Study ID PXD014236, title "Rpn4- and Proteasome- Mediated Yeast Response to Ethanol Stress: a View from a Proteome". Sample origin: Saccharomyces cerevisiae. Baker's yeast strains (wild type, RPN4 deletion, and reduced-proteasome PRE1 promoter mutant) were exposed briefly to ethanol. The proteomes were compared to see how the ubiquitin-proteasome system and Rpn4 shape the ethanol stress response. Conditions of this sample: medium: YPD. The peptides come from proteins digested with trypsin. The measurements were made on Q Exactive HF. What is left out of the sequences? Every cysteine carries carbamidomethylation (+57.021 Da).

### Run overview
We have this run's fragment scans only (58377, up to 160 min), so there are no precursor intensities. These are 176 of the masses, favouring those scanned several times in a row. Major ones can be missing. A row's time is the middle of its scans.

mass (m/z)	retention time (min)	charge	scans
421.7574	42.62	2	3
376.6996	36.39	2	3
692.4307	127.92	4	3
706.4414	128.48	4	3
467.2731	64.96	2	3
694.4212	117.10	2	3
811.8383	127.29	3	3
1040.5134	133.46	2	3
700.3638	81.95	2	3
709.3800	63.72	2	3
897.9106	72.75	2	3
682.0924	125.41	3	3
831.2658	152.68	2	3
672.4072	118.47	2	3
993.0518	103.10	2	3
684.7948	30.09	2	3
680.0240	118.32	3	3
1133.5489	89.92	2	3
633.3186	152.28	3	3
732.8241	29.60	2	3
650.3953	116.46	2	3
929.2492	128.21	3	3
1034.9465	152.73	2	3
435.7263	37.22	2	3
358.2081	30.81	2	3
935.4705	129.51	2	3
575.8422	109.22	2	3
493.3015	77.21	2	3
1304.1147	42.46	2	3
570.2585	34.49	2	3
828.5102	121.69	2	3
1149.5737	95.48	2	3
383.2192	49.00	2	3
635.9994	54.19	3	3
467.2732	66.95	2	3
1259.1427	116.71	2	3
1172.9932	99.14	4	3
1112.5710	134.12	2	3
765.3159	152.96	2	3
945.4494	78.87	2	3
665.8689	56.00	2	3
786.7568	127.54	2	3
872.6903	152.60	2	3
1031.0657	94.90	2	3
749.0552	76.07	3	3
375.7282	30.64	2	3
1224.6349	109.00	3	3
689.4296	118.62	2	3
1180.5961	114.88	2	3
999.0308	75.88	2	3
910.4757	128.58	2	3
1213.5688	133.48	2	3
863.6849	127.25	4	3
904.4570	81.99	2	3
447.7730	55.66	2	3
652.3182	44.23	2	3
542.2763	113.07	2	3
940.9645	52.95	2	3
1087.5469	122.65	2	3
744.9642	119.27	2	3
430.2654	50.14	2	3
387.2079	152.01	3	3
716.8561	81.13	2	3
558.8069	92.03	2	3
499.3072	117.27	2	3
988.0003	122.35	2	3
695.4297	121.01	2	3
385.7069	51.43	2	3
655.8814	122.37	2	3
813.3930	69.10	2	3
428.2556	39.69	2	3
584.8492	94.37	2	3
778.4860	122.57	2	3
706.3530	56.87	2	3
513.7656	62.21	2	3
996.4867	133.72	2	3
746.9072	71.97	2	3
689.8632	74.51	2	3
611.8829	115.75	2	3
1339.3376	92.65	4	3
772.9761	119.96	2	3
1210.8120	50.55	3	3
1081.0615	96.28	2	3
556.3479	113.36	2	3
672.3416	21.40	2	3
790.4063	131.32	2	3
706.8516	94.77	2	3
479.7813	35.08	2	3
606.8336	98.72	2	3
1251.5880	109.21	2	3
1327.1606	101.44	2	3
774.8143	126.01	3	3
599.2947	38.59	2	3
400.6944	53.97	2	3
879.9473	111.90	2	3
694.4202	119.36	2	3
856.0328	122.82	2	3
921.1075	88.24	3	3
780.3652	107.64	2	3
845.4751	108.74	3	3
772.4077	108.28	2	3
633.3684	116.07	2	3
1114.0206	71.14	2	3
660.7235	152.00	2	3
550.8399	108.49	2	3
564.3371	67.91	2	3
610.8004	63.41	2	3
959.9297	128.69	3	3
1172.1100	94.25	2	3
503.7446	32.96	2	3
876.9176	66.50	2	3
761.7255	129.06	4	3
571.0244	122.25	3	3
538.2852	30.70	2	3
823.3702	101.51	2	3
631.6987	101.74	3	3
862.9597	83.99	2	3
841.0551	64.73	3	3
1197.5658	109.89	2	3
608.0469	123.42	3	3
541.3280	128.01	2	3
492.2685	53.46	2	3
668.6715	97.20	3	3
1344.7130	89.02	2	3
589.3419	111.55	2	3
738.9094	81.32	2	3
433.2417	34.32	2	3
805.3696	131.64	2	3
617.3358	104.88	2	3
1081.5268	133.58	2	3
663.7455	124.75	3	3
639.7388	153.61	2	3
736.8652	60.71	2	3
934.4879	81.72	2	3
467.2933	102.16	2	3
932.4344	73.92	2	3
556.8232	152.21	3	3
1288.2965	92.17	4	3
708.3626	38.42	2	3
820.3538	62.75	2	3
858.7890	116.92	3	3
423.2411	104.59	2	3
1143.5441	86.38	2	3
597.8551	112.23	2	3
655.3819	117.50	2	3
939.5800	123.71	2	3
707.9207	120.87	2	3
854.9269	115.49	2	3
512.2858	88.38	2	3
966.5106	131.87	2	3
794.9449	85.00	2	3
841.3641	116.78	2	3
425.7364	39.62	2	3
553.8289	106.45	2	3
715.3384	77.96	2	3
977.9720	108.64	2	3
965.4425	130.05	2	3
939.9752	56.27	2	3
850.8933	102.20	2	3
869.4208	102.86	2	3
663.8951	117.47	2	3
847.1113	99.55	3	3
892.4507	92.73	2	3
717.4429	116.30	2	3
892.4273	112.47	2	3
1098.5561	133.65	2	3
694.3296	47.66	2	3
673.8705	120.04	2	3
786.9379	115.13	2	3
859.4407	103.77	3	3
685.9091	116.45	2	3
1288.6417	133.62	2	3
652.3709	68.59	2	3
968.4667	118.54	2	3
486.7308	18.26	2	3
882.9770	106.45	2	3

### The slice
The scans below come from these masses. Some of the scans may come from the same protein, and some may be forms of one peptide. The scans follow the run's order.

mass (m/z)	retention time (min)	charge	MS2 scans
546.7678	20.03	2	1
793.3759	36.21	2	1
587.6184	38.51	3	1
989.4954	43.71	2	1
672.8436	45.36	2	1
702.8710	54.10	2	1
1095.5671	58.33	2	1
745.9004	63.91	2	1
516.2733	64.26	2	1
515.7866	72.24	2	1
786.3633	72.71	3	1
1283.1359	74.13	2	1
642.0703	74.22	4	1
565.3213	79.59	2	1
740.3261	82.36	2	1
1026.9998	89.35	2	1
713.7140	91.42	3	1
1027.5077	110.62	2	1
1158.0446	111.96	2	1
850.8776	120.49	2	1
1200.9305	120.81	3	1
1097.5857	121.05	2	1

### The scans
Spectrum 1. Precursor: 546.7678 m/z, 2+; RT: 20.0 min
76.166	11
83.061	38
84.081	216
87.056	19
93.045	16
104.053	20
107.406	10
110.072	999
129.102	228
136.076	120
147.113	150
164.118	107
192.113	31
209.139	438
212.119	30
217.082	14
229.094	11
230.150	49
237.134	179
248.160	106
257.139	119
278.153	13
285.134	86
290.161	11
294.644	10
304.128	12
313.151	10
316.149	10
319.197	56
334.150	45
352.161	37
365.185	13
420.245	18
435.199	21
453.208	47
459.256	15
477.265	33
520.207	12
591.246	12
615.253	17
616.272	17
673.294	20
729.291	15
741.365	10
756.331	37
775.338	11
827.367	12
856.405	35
Peptide: HVDTYGTATK
Match confidence: very high, 99%
Also possible: -
Source protein: S-adenosylmethionine synthase 1 (SAM1, P10659) (or a close relative)
Ions assigned: {"Imm-K-NH3": 84.08, "Imm-H": 110.07, "y1-H2O": 129.10, "Imm-Y": 136.08, "y1": 147.11, "a2": 209.14, "int(DT)": 217.08, "y2-H2O": 230.15, "b2": 237.13, "y2": 248.16, "int(VDT)": 316.15, "y3": 319.20, "b3-H2O": 334.15, "b3": 352.16, "y4": 420.25, "b4-H2O": 435.20, "b4": 453.21, "y5-H2O": 459.26, "y5": 477.27, "b5": 616.27, "b6": 673.29, "b7-H2O": 756.33, "b8-H2O": 827.37, "y8": 856.41}

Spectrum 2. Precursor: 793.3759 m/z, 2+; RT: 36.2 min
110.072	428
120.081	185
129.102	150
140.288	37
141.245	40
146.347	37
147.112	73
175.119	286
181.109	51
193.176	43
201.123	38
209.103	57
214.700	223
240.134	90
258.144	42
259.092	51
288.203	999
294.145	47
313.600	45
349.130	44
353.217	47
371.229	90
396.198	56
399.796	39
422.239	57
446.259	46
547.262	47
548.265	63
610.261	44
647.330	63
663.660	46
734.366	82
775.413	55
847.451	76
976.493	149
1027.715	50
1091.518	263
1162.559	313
Peptide: SAQHADEITTEDLR
Match confidence: very high, 99%
Also possible: -
Source protein: S-adenosylmethionine synthase 1 (SAM1, P10659)
Ions assigned: {"Imm-H": 110.07, "y1": 175.12, "int(HA-CO)": 181.11, "int(HA)": 209.10, "y2": 288.20, "b6": 610.26, "y6": 734.37, "y7": 847.45, "y8": 976.49, "y9": 1091.52, "y10": 1162.56}

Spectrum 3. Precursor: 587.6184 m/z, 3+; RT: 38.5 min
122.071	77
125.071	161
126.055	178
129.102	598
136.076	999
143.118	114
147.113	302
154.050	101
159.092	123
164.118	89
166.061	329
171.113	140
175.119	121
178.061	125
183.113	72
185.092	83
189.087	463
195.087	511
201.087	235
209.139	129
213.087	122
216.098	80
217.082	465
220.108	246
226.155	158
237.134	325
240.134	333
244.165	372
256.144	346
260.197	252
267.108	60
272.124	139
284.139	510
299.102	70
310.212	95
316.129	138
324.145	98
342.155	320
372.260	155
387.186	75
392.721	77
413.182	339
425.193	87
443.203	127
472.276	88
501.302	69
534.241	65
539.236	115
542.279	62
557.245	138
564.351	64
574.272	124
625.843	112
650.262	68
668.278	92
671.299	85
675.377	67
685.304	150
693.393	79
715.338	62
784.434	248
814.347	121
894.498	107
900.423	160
Peptide: GHFTNQEYPWEKPK
Match confidence: very high, 99%
Also possible: -
Source protein: S-adenosylmethionine synthase 1 (SAM1, P10659)
Ions assigned: {"y1-H2O": 129.10, "Imm-Y": 136.08, "y1": 147.11, "Imm-W": 159.09, "b2": 195.09, "y2-H2O": 226.16, "y2": 244.17, "b3-H2O": 324.15, "b3": 342.16, "y3": 372.26, "y6^2": 392.72, "int(PWE)": 413.18, "b4-H2O": 425.19, "b4": 443.20, "y4": 501.30, "b5-H2O": 539.24, "b5": 557.25, "b6-NH3": 668.28, "b6": 685.30, "y6": 784.43, "b7": 814.35}

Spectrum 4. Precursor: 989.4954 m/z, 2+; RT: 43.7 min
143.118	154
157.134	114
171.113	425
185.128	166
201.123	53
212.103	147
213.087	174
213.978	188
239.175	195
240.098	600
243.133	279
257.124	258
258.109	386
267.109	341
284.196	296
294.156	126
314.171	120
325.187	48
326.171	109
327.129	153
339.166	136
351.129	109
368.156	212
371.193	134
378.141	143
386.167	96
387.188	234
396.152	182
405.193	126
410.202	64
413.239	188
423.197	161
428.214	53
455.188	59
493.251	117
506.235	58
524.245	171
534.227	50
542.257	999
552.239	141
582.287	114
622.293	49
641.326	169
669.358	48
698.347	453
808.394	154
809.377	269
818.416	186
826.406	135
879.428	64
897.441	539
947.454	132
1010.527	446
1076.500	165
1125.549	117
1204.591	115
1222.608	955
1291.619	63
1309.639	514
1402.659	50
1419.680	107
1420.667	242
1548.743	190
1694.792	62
Peptide: VAIEQQSPDIAQGVHEEK
Match confidence: very high, 99%
Also possible: -
Source protein: S-adenosylmethionine synthase 1 (SAM1, P10659)
Ions assigned: {"a2": 143.12, "int(AI-CO)": 157.13, "b2": 171.11, "int(AI)": 185.13, "int(PD)": 213.09, "int(EQ-H2O)": 240.10, "int(IE)": 243.13, "int(QQ)": 257.12, "int(EQ)": 258.11, "int(HE)": 267.11, "b3": 284.20, "int(GVH)": 294.16, "int(AIE)": 314.17, "int(PDI)": 326.17, "int(EQQ-H2O)": 368.16, "int(IEQ)": 371.19, "int(HEE-H2O)": 378.14, "int(EQQ)": 386.17, "y3-H2O": 387.19, "int(HEE)": 396.15, "y3": 405.19, "b4": 413.24, "int(GVHE)": 423.20, "int(DIAQ)": 428.21, "y4-H2O": 524.25, "y4": 542.26, "int(PDIAQG)": 582.29, "y5": 641.33, "b6": 669.36, "y6": 698.35, "y7-H2O": 808.39, "y7-NH3": 809.38, "y7": 826.41, "y8-H2O": 879.43, "y8": 897.44, "y9": 1010.53, "y10": 1125.55, "y11-H2O": 1204.59, "y11": 1222.61, "y12-H2O": 1291.62, "y12": 1309.64, "y13-H2O": 1419.68, "y13-NH3": 1420.67, "y15": 1694.79}

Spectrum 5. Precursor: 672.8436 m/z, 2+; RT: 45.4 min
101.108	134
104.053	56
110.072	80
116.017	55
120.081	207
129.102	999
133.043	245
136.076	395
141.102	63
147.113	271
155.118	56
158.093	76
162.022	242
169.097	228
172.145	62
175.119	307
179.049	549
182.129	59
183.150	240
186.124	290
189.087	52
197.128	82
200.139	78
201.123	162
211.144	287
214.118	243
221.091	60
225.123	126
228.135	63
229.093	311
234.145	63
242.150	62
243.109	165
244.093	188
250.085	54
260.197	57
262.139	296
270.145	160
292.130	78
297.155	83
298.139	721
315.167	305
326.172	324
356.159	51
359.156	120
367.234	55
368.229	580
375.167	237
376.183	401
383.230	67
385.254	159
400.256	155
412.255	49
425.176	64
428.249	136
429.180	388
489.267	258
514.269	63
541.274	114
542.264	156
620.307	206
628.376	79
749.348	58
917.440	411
Peptide: KADLPAEMLNDK
Match confidence: very high, 99%
Also possible: -
Source protein: Hypoxanthine-guanine phosphoribosyltransferase (HPT1, Q04178)
Ions assigned: {"a1": 101.11, "Imm-M": 104.05, "y1-H2O": 129.10, "y1": 147.11, "a2": 172.15, "b2-H2O": 182.13, "b2": 200.14, "y2": 262.14, "b3-H2O": 297.16, "b3-NH3": 298.14, "b3": 315.17, "int(DLP)": 326.17, "y3-NH3": 359.16, "y3": 376.18, "a4": 400.26, "b4": 428.25, "int(PAEM)": 429.18, "y4": 489.27, "int(PAEML)": 542.26, "y5": 620.31, "y6": 749.35, "y8": 917.44}

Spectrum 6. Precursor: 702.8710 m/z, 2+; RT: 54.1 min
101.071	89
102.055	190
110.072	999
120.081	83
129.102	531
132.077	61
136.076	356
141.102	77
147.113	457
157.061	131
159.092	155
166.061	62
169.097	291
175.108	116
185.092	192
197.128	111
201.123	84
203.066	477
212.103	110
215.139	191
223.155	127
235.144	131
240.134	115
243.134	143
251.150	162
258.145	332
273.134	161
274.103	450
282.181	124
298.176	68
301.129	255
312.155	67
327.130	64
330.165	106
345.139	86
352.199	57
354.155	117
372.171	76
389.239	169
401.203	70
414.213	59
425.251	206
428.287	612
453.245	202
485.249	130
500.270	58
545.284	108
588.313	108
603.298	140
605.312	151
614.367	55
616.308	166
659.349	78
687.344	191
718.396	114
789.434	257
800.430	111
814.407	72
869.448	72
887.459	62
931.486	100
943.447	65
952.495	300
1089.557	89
Peptide: TTLHYALSELEK
Match confidence: very high, 99%
Also possible: -
Source protein: Hypoxanthine-guanine phosphoribosyltransferase (HPT1, Q04178)
Ions assigned: {"Imm-E": 102.06, "Imm-H": 110.07, "y1-H2O": 129.10, "Imm-Y": 136.08, "y1": 147.11, "a2": 175.11, "b2-H2O": 185.09, "int(TL-H2O)": 197.13, "int(LS)": 201.12, "int(TL)": 215.14, "int(LH-CO)": 223.16, "int(EL)": 243.13, "int(LH)": 251.15, "y2-H2O": 258.15, "int(HY-CO)": 273.13, "b3-H2O": 298.18, "int(HY)": 301.13, "int(LSE-H2O)": 312.16, "int(LSE)": 330.17, "int(TLH)": 352.20, "y3": 389.24, "int(ALSE)": 401.20, "int(LHY)": 414.21, "a4": 425.25, "b4": 453.25, "int(LHYA)": 485.25, "y4-H2O": 500.27, "y9^2": 545.28, "a5": 588.31, "y5": 605.31, "b5": 616.31, "a6": 659.35, "b6": 687.34, "y6": 718.40, "y7": 789.43, "b7": 800.43, "b8-H2O": 869.45, "b8": 887.46, "y8": 952.50, "y9": 1089.56}

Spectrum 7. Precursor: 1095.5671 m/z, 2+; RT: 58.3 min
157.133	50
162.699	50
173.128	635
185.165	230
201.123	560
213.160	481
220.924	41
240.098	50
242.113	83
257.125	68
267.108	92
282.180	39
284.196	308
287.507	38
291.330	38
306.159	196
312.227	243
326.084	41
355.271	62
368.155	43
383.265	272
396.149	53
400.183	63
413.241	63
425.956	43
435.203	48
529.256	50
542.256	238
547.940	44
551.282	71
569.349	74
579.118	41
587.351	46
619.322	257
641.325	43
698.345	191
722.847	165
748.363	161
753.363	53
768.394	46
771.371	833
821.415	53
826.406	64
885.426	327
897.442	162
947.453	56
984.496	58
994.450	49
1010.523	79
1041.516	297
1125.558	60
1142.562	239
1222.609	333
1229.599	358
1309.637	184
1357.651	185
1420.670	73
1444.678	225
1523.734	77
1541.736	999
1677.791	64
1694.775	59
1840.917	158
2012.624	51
Against scan 4, the neutral mass is about 212.14 Da heavier. The peaks in common include scan 4's y5, y6, y7, y8, y9, y10, y11 and y12. Shifted by that mass: that scan's b2 to 383.27 (b4 here).
Peptide: VLVAIEQQSPDIAQGVHEEK
Match confidence: very high, 99%
Also possible: -
Source protein: S-adenosylmethionine synthase 1 (SAM1, P10659)
Ions assigned: {"a2": 185.17, "b2": 213.16, "int(AQG)": 257.13, "int(LVA)": 284.20, "b3": 312.23, "a4": 355.27, "b4": 383.27, "int(HEE)": 396.15, "int(VAIE)": 413.24, "y4": 542.26, "y5": 641.33, "y6": 698.35, "y7": 826.41, "y8": 897.44, "y9": 1010.52, "y10": 1125.56, "y11": 1222.61, "y12": 1309.64, "y13-NH3": 1420.67}

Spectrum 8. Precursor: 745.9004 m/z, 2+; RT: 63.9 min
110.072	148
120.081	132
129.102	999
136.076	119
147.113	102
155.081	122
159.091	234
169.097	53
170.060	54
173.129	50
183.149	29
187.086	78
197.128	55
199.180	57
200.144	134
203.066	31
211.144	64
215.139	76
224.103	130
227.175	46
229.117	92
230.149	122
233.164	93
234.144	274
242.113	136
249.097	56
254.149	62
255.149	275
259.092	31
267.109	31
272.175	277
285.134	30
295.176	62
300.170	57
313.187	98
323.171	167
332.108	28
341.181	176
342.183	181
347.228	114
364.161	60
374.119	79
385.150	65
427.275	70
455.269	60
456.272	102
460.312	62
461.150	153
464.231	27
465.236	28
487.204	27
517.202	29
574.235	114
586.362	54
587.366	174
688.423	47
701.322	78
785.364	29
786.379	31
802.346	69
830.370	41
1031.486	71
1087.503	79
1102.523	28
Peptide: TKSDEEIIDIISK
Match confidence: high, 90%
Also possible: -
Source protein: S-adenosylmethionine synthase 1 (SAM1, P10659)
Ions assigned: {"y1-H2O": 129.10, "y1": 147.11, "b2": 230.15, "y2": 234.14, "y3": 347.23, "y4": 460.31, "y6": 688.42, "b7-H2O": 785.36, "b9": 1031.49}

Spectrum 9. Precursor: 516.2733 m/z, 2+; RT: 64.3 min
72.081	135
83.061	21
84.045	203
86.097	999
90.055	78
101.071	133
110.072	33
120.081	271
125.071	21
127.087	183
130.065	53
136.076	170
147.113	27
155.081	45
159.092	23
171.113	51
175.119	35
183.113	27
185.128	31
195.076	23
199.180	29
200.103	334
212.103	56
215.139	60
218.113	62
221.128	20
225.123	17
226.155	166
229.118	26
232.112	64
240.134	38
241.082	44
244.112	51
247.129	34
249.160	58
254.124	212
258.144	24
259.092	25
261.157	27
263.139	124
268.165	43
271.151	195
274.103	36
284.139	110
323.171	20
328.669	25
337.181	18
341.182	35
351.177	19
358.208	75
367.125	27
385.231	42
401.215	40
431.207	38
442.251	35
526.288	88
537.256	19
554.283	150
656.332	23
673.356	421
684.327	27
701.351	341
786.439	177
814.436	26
Peptide: NRPWFIQA
Match confidence: very high, 98%
Also possible: -
Source protein: ADP-ribosylation factor 1 (ARF1, P11076)
Ions assigned: {"Imm-Q-NH3": 84.05, "Imm-L/I": 86.10, "y1": 90.06, "Imm-Q": 101.07, "Imm-F": 120.08, "Imm-W": 159.09, "y2-H2O": 200.10, "y2": 218.11, "b2-NH3": 254.12, "b2": 271.15, "b5^2": 351.18, "int(PWF)": 431.21, "a4": 526.29, "b4-NH3": 537.26, "b4": 554.28, "a5": 673.36, "b5-NH3": 684.33, "b5": 701.35, "a6": 786.44, "b6": 814.44}

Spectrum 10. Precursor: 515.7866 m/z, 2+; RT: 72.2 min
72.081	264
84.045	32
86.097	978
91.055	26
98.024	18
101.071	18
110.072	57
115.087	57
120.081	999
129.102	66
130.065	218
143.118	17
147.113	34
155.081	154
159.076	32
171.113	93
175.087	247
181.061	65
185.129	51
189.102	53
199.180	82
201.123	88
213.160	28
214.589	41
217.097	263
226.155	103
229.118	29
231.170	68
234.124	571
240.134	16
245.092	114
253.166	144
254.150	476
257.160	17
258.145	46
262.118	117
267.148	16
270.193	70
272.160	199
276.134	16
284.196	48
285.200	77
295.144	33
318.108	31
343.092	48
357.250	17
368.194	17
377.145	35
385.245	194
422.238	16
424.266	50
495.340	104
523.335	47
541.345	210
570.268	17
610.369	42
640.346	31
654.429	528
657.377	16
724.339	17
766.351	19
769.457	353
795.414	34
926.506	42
Peptide: NFDLRPGVL
Match confidence: very high, 98%
Also possible: -
Source protein: S-adenosylmethionine synthase 1 (SAM1, P10659) (or a close relative)
Ions assigned: {"Imm-V": 72.08, "Imm-L/I": 86.10, "Imm-F": 120.08, "int(PG)": 155.08, "int(DL-CO)": 201.12, "y2-H2O": 213.16, "int(DL)": 229.12, "y2": 231.17, "a2": 234.12, "b2-NH3": 245.09, "int(PGV)": 254.15, "b2": 262.12, "int(LR)": 270.19, "b3": 377.15, "y4": 385.25, "int(LRPG)": 424.27, "y5": 541.35, "y6": 654.43, "y7": 769.46}

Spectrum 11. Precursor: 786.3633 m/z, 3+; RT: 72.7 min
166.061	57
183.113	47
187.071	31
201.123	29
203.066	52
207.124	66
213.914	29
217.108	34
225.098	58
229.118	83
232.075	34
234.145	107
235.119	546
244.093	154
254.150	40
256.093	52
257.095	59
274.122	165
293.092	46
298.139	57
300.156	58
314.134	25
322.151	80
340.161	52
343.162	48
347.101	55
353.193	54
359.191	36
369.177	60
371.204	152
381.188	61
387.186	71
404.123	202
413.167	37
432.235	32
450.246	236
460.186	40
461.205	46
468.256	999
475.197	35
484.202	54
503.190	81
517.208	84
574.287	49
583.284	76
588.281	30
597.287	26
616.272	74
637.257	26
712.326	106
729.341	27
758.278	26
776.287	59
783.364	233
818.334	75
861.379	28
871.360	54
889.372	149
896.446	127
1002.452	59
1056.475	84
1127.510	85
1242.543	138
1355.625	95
Peptide: ICDQVSDAILDACLAEDPHSK
Match confidence: very high, 99%
Also possible: -
Source protein: S-adenosylmethionine synthase 1 (SAM1, P10659)
Ions assigned: {"int(DA)": 187.07, "int(LD-CO)": 201.12, "int(SD)": 203.07, "int(PH-CO)": 207.12, "int(HS)": 225.10, "int(LD)": 229.12, "int(AC)": 232.08, "y2": 234.15, "int(PH)": 235.12, "int(DQ)": 244.09, "b2": 274.12, "int(DAI)": 300.16, "int(PHS)": 322.15, "int(DQV)": 343.16, "int(DAC)": 347.10, "y3-H2O": 353.19, "y3": 371.20, "int(SDAI)": 387.19, "int(CDQ)": 404.12, "int(AEDP)": 413.17, "y4-H2O": 450.25, "int(LDAC)": 460.19, "y4": 468.26, "int(CDQV)": 503.19, "b4": 517.21, "y5": 583.28, "a5": 588.28, "b5": 616.27, "y6": 712.33, "y7": 783.36, "b7": 818.33, "a8": 861.38, "b8-H2O": 871.36, "b8": 889.37, "y8": 896.45, "b9": 1002.45, "y9": 1056.48, "y10": 1127.51, "y11": 1242.54, "y12": 1355.63}

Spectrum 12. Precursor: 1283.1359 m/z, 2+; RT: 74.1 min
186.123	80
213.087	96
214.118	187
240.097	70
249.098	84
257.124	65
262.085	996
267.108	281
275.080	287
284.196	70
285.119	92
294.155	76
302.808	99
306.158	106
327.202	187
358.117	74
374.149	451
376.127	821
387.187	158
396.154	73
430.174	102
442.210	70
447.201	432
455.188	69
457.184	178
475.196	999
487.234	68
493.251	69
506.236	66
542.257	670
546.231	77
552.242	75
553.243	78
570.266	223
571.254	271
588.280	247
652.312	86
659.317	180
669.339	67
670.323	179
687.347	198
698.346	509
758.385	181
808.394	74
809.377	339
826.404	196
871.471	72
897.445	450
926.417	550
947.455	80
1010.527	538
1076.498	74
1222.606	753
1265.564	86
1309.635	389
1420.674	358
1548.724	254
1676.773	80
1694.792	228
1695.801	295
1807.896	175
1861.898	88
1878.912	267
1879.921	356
Relative to scan 7, this peptide measures about 375.14 Da heavier. Shared peaks include scan 7's y4, y6, y7, y8, y9, y11 and y12. Shifted by that mass: that scan's b4 to 758.39 (b7 here).
Peptide: TCNVLVAIEQQSPDIAQGVHEEK
Match confidence: very high, 99%
Also possible: -
Source protein: S-adenosylmethionine synthase 1 (SAM1, P10659)
Ions assigned: {"int(NV-CO)": 186.12, "int(PD)": 213.09, "int(NV)": 214.12, "int(HE-H2O)": 249.10, "int(QQ)": 257.12, "b2": 262.09, "int(HE)": 267.11, "int(CN)": 275.08, "int(LVA)": 284.20, "int(GVH)": 294.16, "int(NVL)": 327.20, "b3-H2O": 358.12, "int(CNV)": 374.15, "b3": 376.13, "y3-H2O": 387.19, "int(HEE)": 396.15, "a4": 447.20, "b4-H2O": 457.18, "b4": 475.20, "int(CNVL)": 487.23, "y4": 542.26, "b5-H2O": 570.27, "b5-NH3": 571.25, "b5": 588.28, "b6-H2O": 669.34, "b6-NH3": 670.32, "b6": 687.35, "y6": 698.35, "b7": 758.39, "y7-H2O": 808.39, "y7-NH3": 809.38, "y7": 826.40, "b8": 871.47, "y8": 897.45, "y9": 1010.53, "y11": 1222.61, "y12": 1309.64, "y13-NH3": 1420.67, "y14-NH3": 1548.72, "y15-H2O": 1676.77, "y15": 1694.79, "y15 M+1": 1695.80, "y16": 1807.90, "y17-NH3": 1861.90, "y17": 1878.91, "y17 M+1": 1879.92}

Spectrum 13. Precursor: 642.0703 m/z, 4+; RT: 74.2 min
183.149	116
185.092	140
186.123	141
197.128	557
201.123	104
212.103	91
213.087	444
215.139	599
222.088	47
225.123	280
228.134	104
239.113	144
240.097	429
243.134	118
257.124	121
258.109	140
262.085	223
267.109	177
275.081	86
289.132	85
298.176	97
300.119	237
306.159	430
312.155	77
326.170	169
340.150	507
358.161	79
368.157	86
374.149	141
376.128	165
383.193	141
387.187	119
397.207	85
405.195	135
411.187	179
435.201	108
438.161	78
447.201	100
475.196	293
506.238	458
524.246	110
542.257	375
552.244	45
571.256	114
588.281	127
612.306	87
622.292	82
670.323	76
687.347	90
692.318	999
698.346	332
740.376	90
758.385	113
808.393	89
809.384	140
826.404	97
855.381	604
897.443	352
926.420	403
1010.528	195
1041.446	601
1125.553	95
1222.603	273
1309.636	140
The same neutral mass as scan 12, at another charge and at about the same time. Shared peaks include that scan's b7, y4, y6, y7, y8, y9, y11 and y12.
Peptide: TCNVLVAIEQQSPDIAQGVHEEK
Match confidence: very high, 99%
Also possible: -
Source protein: S-adenosylmethionine synthase 1 (SAM1, P10659)
Ions assigned: {"int(AQG)": 257.12, "b2": 262.09, "int(SPD)": 300.12, "int(PDI)": 326.17, "int(CNV)": 374.15, "b3": 376.13, "y3-H2O": 387.19, "int(PDIA)": 397.21, "y3": 405.20, "a4": 447.20, "b4": 475.20, "y4-H2O": 524.25, "y4": 542.26, "b5-NH3": 571.26, "b5": 588.28, "b6-NH3": 670.32, "b6": 687.35, "y6": 698.35, "b7-H2O": 740.38, "b7": 758.39, "y7-H2O": 808.39, "y7-NH3": 809.38, "y7": 826.40, "y8": 897.44, "y9": 1010.53, "y10": 1125.55, "y11": 1222.60, "y12": 1309.64}
Probable second peptide in the scan: ELDAYWAEMR [z=2] - b2 243.13, y2 306.16, b3 358.16, y3 435.20, y4 506.24, y5 692.32, y6 855.38, y7 926.42, y8 1041.45

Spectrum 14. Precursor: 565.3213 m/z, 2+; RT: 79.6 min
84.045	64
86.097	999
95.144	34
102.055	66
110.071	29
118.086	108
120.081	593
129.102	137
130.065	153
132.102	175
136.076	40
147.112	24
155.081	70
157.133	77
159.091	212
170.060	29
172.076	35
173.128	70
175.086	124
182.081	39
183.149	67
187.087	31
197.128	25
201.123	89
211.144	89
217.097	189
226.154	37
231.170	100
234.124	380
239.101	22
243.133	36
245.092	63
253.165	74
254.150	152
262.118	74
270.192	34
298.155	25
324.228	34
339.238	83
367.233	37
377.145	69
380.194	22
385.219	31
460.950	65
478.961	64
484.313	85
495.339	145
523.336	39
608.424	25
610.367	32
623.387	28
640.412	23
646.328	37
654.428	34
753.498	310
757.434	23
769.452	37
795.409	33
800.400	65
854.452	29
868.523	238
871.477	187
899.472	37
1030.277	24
Compared with scan 10, this peptide measures about 99.07 Da heavier. The peaks in common include that scan's b2 and b3. Moved by the same mass: that scan's y4 to 484.31 (y5 here), y5 to 640.41 (y6 here), y6 to 753.50 (y7 here), y7 to 868.52 (y8 here).
Peptide: NFDLRPGVLV
Match confidence: very high, 99%
Also possible: -
Source protein: S-adenosylmethionine synthase 1 (SAM1, P10659) (or a close relative)
Ions assigned: {"Imm-L/I": 86.10, "y1": 118.09, "Imm-F": 120.08, "int(PG)": 155.08, "y2": 231.17, "a2": 234.12, "b2-NH3": 245.09, "int(PGV)": 254.15, "b2": 262.12, "int(LR)": 270.19, "int(PGVL)": 367.23, "b3": 377.15, "int(DLR)": 385.22, "y5": 484.31, "y6-NH3": 623.39, "y6": 640.41, "b5": 646.33, "y7": 753.50, "b7": 800.40, "y8": 868.52, "a8": 871.48, "b8": 899.47}

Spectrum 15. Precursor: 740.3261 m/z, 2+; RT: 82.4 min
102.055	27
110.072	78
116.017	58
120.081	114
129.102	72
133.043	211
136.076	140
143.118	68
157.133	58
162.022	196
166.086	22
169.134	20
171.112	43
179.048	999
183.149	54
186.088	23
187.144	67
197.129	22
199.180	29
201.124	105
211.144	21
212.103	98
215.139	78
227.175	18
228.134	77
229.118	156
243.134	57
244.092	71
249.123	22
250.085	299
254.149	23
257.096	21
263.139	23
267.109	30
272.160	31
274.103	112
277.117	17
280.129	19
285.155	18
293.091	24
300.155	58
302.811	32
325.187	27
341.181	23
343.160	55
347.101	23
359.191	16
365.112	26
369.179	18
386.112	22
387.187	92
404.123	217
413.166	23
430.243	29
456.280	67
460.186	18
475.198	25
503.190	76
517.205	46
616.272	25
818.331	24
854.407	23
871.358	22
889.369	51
Compared with scan 11, the neutral mass is about 877.43 Da lighter. The peaks in common include that scan's b4, b5, b7 and b8. Moved by the same mass: scan 11's y9 to 179.05 (y1 here), y10 to 250.09 (y2 here), y11 to 365.11 (y3 here).
Peptide: ICDQVSDAILDAC
Match confidence: very high, 99%
Also possible: -
Source protein: S-adenosylmethionine synthase 1 (SAM1, P10659) (or a close relative)
Ions assigned: {"Imm-C(cam)": 133.04, "y1": 179.05, "y2": 250.09, "int(SDA)": 274.10, "int(DAI)": 300.16, "int(DQV)": 343.16, "y3-H2O": 347.10, "y3": 365.11, "int(SDAI)": 387.19, "int(CDQ)": 404.12, "y4-H2O": 460.19, "int(CDQV)": 503.19, "b4": 517.21, "b5": 616.27, "b7": 818.33, "b8-H2O": 871.36, "b8": 889.37}

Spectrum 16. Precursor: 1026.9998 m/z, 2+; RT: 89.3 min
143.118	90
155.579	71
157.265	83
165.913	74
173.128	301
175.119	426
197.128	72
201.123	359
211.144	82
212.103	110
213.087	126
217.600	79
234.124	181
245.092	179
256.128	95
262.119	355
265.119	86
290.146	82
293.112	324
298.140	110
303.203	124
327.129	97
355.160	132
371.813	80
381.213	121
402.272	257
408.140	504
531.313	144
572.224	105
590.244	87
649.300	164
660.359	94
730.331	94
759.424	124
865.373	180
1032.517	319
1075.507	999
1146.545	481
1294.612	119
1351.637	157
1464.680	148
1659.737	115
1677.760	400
Peptide: SLYEDLNSVGSEVEEVGVK
Match confidence: high, 90%
Also possible: -
Source protein: Hypoxanthine-guanine phosphoribosyltransferase (HPT1, Q04178)
Ions assigned: {"a2": 173.13, "b2": 201.12, "y3": 303.20, "y4": 402.27, "int(YED)": 408.14, "y5": 531.31, "b5-H2O": 590.24, "y6": 660.36, "y7": 759.42, "y10": 1032.52}

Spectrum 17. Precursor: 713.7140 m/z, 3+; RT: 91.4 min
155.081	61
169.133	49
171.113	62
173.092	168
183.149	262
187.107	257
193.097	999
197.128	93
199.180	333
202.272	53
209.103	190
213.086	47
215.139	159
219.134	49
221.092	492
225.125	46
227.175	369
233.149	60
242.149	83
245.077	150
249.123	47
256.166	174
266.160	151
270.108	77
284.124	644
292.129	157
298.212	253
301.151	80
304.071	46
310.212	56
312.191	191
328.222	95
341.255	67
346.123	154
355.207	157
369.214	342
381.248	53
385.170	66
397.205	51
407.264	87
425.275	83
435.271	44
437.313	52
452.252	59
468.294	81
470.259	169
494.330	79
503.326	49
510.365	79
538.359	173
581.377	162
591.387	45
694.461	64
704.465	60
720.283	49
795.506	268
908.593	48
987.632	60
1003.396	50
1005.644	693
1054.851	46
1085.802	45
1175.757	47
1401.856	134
Peptide: GYATDETPEGLPLTILLAHK
Match confidence: very high, 99%
Also possible: -
Source protein: S-adenosylmethionine synthase 1 (SAM1, P10659) (or a close relative)
Ions assigned: {"a2": 193.10, "b2": 221.09, "y2-H2O": 266.16, "int(PEG)": 284.12, "b3": 292.13, "int(LLA)": 298.21, "int(LTI-H2O)": 310.21, "int(PLT)": 312.19, "int(LTI)": 328.22, "int(TDE)": 346.12, "y3": 355.21, "int(GLPL)": 381.25, "int(TPEG)": 385.17, "int(PEGL)": 397.21, "int(LPLT)": 425.28, "int(LLAH)": 435.27, "y4": 468.29, "y9^2": 503.33, "int(PLTIL)": 538.36, "y5": 581.38, "y6": 694.46, "b7-H2O": 720.28, "y7": 795.51, "y8": 908.59, "y9-H2O": 987.63, "b10-H2O": 1003.40, "y9": 1005.64, "y11": 1175.76, "y13": 1401.86}

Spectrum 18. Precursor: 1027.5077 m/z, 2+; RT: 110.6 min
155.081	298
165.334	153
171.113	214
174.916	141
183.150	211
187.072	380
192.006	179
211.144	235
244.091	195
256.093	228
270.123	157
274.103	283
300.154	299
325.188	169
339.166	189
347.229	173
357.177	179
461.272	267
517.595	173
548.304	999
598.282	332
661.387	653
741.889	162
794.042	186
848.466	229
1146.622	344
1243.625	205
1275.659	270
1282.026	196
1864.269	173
Peptide: ATSGEGLYEGLEWLSNSLK
Match confidence: high, 90%
Also possible: -
Source protein: ADP-ribosylation factor 1 (ARF1, P11076)
Ions assigned: {"b2-H2O": 155.08, "int(GL)": 171.11, "int(GE)": 187.07, "int(GEG)": 244.09, "int(SGE-H2O)": 256.09, "int(SGE)": 274.10, "int(EGL)": 300.15, "y3": 347.23, "int(GEGL)": 357.18, "y4": 461.27, "y5": 548.30, "b7-H2O": 598.28, "y6": 661.39, "y10": 1146.62, "y11": 1275.66}

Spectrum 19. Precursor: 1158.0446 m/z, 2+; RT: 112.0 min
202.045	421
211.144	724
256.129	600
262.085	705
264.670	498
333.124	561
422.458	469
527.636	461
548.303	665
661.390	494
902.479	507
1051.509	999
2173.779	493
Peptide: TCATSGEGLYEGLEWLSNSLK
Match confidence: low, 60%
Also possible: another sequence or form [low, 40%]
Source protein: ADP-ribosylation factor 1 (ARF1, P11076), if the peptide is right
Ions assigned: {"b2": 262.09, "b3": 333.12, "y5": 548.30, "y6": 661.39}

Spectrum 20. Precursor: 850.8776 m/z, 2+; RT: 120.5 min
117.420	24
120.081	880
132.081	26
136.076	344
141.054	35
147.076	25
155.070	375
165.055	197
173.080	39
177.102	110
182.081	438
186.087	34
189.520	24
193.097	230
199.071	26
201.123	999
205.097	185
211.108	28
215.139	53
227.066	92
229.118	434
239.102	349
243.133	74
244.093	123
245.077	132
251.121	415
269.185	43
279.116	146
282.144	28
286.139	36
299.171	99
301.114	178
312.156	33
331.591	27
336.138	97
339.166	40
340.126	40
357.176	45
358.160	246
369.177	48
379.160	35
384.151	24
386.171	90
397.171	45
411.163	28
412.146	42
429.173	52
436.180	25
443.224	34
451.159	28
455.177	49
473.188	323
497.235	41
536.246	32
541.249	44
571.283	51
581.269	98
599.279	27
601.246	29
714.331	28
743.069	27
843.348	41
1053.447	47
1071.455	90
Peptide: DLEDIGAGDQGIMFGY
Match confidence: very high, 99%
Also possible: -
Source protein: S-adenosylmethionine synthase 1 (SAM1, P10659)
Ions assigned: {"Imm-F": 120.08, "Imm-Y": 136.08, "int(FG-CO)": 177.10, "y1": 182.08, "int(QG)": 186.09, "a2": 201.12, "int(FG)": 205.10, "b2-H2O": 211.11, "int(LE-CO)": 215.14, "int(ED-H2O)": 227.07, "b2": 229.12, "y2": 239.10, "int(LE)": 243.13, "int(DQ)": 244.09, "int(ED)": 245.08, "int(MF-CO)": 251.12, "int(MF)": 279.12, "int(DIG)": 286.14, "int(QGI)": 299.17, "int(GDQ)": 301.11, "int(MFG)": 336.14, "int(DIGA)": 357.18, "b3": 358.16, "y3": 386.17, "b4-H2O": 455.18, "b4": 473.19, "b7": 714.33, "b11-H2O": 1053.45, "b11": 1071.46}

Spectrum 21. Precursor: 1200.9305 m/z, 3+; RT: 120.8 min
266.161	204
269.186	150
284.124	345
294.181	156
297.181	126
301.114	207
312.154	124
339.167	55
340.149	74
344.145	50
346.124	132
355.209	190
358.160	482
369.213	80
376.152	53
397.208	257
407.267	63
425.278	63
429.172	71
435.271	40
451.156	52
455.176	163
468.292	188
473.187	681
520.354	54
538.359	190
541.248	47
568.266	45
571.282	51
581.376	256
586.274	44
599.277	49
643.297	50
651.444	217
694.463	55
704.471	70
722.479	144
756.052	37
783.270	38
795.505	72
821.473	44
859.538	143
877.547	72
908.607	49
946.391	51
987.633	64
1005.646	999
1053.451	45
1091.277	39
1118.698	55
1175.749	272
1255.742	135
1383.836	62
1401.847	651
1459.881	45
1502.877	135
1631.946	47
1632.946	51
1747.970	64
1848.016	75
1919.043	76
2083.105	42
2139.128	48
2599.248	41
Against scan 17, this peptide measures about 1461.65 Da heavier. Recurring here: scan 17's y3, y4, y5, y6, y7, y9, y11 and y13.
Peptide: DLEDIGAGDQGIMFGYATDETPEGLPLTILLAHK
Match confidence: very high, 99%
Also possible: -
Source protein: S-adenosylmethionine synthase 1 (SAM1, P10659)
Ions assigned: {"y2-H2O": 266.16, "int(PEG)": 284.12, "int(GDQ)": 301.11, "b3-H2O": 340.15, "int(TDE)": 346.12, "y3": 355.21, "b3": 358.16, "int(PEGL)": 397.21, "int(LPLT)": 425.28, "int(LLAH)": 435.27, "b4-H2O": 455.18, "y4": 468.29, "b4": 473.19, "int(PLTIL)": 538.36, "b5-H2O": 568.27, "y5": 581.38, "b5": 586.27, "b6": 643.30, "int(PLTILL)": 651.44, "y6": 694.46, "y7": 795.51, "y9-H2O": 987.63, "y9": 1005.65, "b11-H2O": 1053.45, "y11": 1175.75, "y13-H2O": 1383.84, "y13": 1401.85, "y14": 1502.88, "y15": 1631.95, "y15 M+1": 1632.95, "y17": 1848.02, "y18": 1919.04, "y20": 2139.13}

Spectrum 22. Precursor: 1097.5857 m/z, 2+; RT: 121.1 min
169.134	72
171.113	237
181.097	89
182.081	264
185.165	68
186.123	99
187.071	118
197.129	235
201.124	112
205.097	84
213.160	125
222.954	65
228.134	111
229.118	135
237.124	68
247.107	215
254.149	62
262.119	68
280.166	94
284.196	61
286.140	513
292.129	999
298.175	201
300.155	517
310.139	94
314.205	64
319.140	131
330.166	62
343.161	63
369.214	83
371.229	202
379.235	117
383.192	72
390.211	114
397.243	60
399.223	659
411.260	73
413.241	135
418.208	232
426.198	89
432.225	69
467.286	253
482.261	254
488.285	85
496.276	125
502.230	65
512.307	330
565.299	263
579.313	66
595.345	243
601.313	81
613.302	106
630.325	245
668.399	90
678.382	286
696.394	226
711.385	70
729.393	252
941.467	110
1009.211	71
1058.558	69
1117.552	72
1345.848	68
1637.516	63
Peptide: LGEVITTIPTIGFNVETVQY
Match confidence: high, 90%
Also possible: -
Source protein: ADP-ribosylation factor 1 (ARF1, P11076) (or a close relative)
Ions assigned: {"b2": 171.11, "y1": 182.08, "int(GEV)": 286.14, "y2-H2O": 292.13, "b3": 300.16, "y2": 310.14, "int(VIT)": 314.21, "int(GFN)": 319.14, "int(VET)": 330.17, "int(NVE)": 343.16, "int(PTIG)": 369.21, "a4": 371.23, "b4": 399.22, "int(TTIP)": 413.24, "int(GFNV)": 418.21, "int(IGFN)": 432.23, "b5": 512.31, "b6-H2O": 595.35, "int(PTIGFN)": 630.33, "b7-H2O": 696.39}

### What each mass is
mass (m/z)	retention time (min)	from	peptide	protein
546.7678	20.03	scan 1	HVDTYGTATK	SAM1 (or a close relative)
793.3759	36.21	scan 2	SAQHADEITTEDLR	SAM1
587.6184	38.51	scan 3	GHFTNQEYPWEKPK	SAM1
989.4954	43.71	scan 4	VAIEQQSPDIAQGVHEEK	SAM1
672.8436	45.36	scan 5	KADLPAEMLNDK	HPT1
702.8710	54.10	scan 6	TTLHYALSELEK	HPT1
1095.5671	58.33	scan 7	VLVAIEQQSPDIAQGVHEEK	SAM1
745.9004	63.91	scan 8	TKSDEEIIDIISK	SAM1
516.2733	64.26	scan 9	NRPWFIQA	ARF1
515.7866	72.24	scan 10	NFDLRPGVL	SAM1 (or a close relative)
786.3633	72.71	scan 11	ICDQVSDAILDACLAEDPHSK	SAM1
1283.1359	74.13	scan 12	TCNVLVAIEQQSPDIAQGVHEEK	SAM1
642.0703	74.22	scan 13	TCNVLVAIEQQSPDIAQGVHEEK	SAM1
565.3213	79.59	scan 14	NFDLRPGVLV	SAM1 (or a close relative)
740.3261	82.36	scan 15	ICDQVSDAILDAC	SAM1 (or a close relative)
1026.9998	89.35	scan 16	SLYEDLNSVGSEVEEVGVK	HPT1
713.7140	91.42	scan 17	GYATDETPEGLPLTILLAHK	SAM1 (or a close relative)
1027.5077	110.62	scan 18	ATSGEGLYEGLEWLSNSLK	ARF1
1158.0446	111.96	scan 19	TCATSGEGLYEGLEWLSNSLK (uncertain)	ARF1, if the peptide is right
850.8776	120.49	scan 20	DLEDIGAGDQGIMFGY	SAM1
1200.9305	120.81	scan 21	DLEDIGAGDQGIMFGYATDETPEGLPLTILLAHK	SAM1
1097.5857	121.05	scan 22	LGEVITTIPTIGFNVETVQY	ARF1 (or a close relative)

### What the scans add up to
- Scans 1, 2, 3, 4, 7, 8, 10, 11, 12, 13, 14, 15, 17, 20 and 21: 14 peptides of S-adenosylmethionine synthase 1 (SAM1, P10659). These scans cover residues 20-40, 90-146, 193-206, 318-348 and 365-378 of its 382 residues. 5 of the peptides could also come from a close relative.
- Scans 5, 6 and 16: 3 peptides of Hypoxanthine-guanine phosphoribosyltransferase (HPT1, Q04178). These scans cover residues 67-85, 117-128 and 164-175 of its 221 residues.
- Scans 9, 18 and 22: 3 peptides of ADP-ribosylation factor 1 (ARF1, P11076). These scans cover residues 39-58, 150-157 and 160-178 of its 181 residues. 1 of the peptides could also come from a close relative. Scan 19 may belong here too.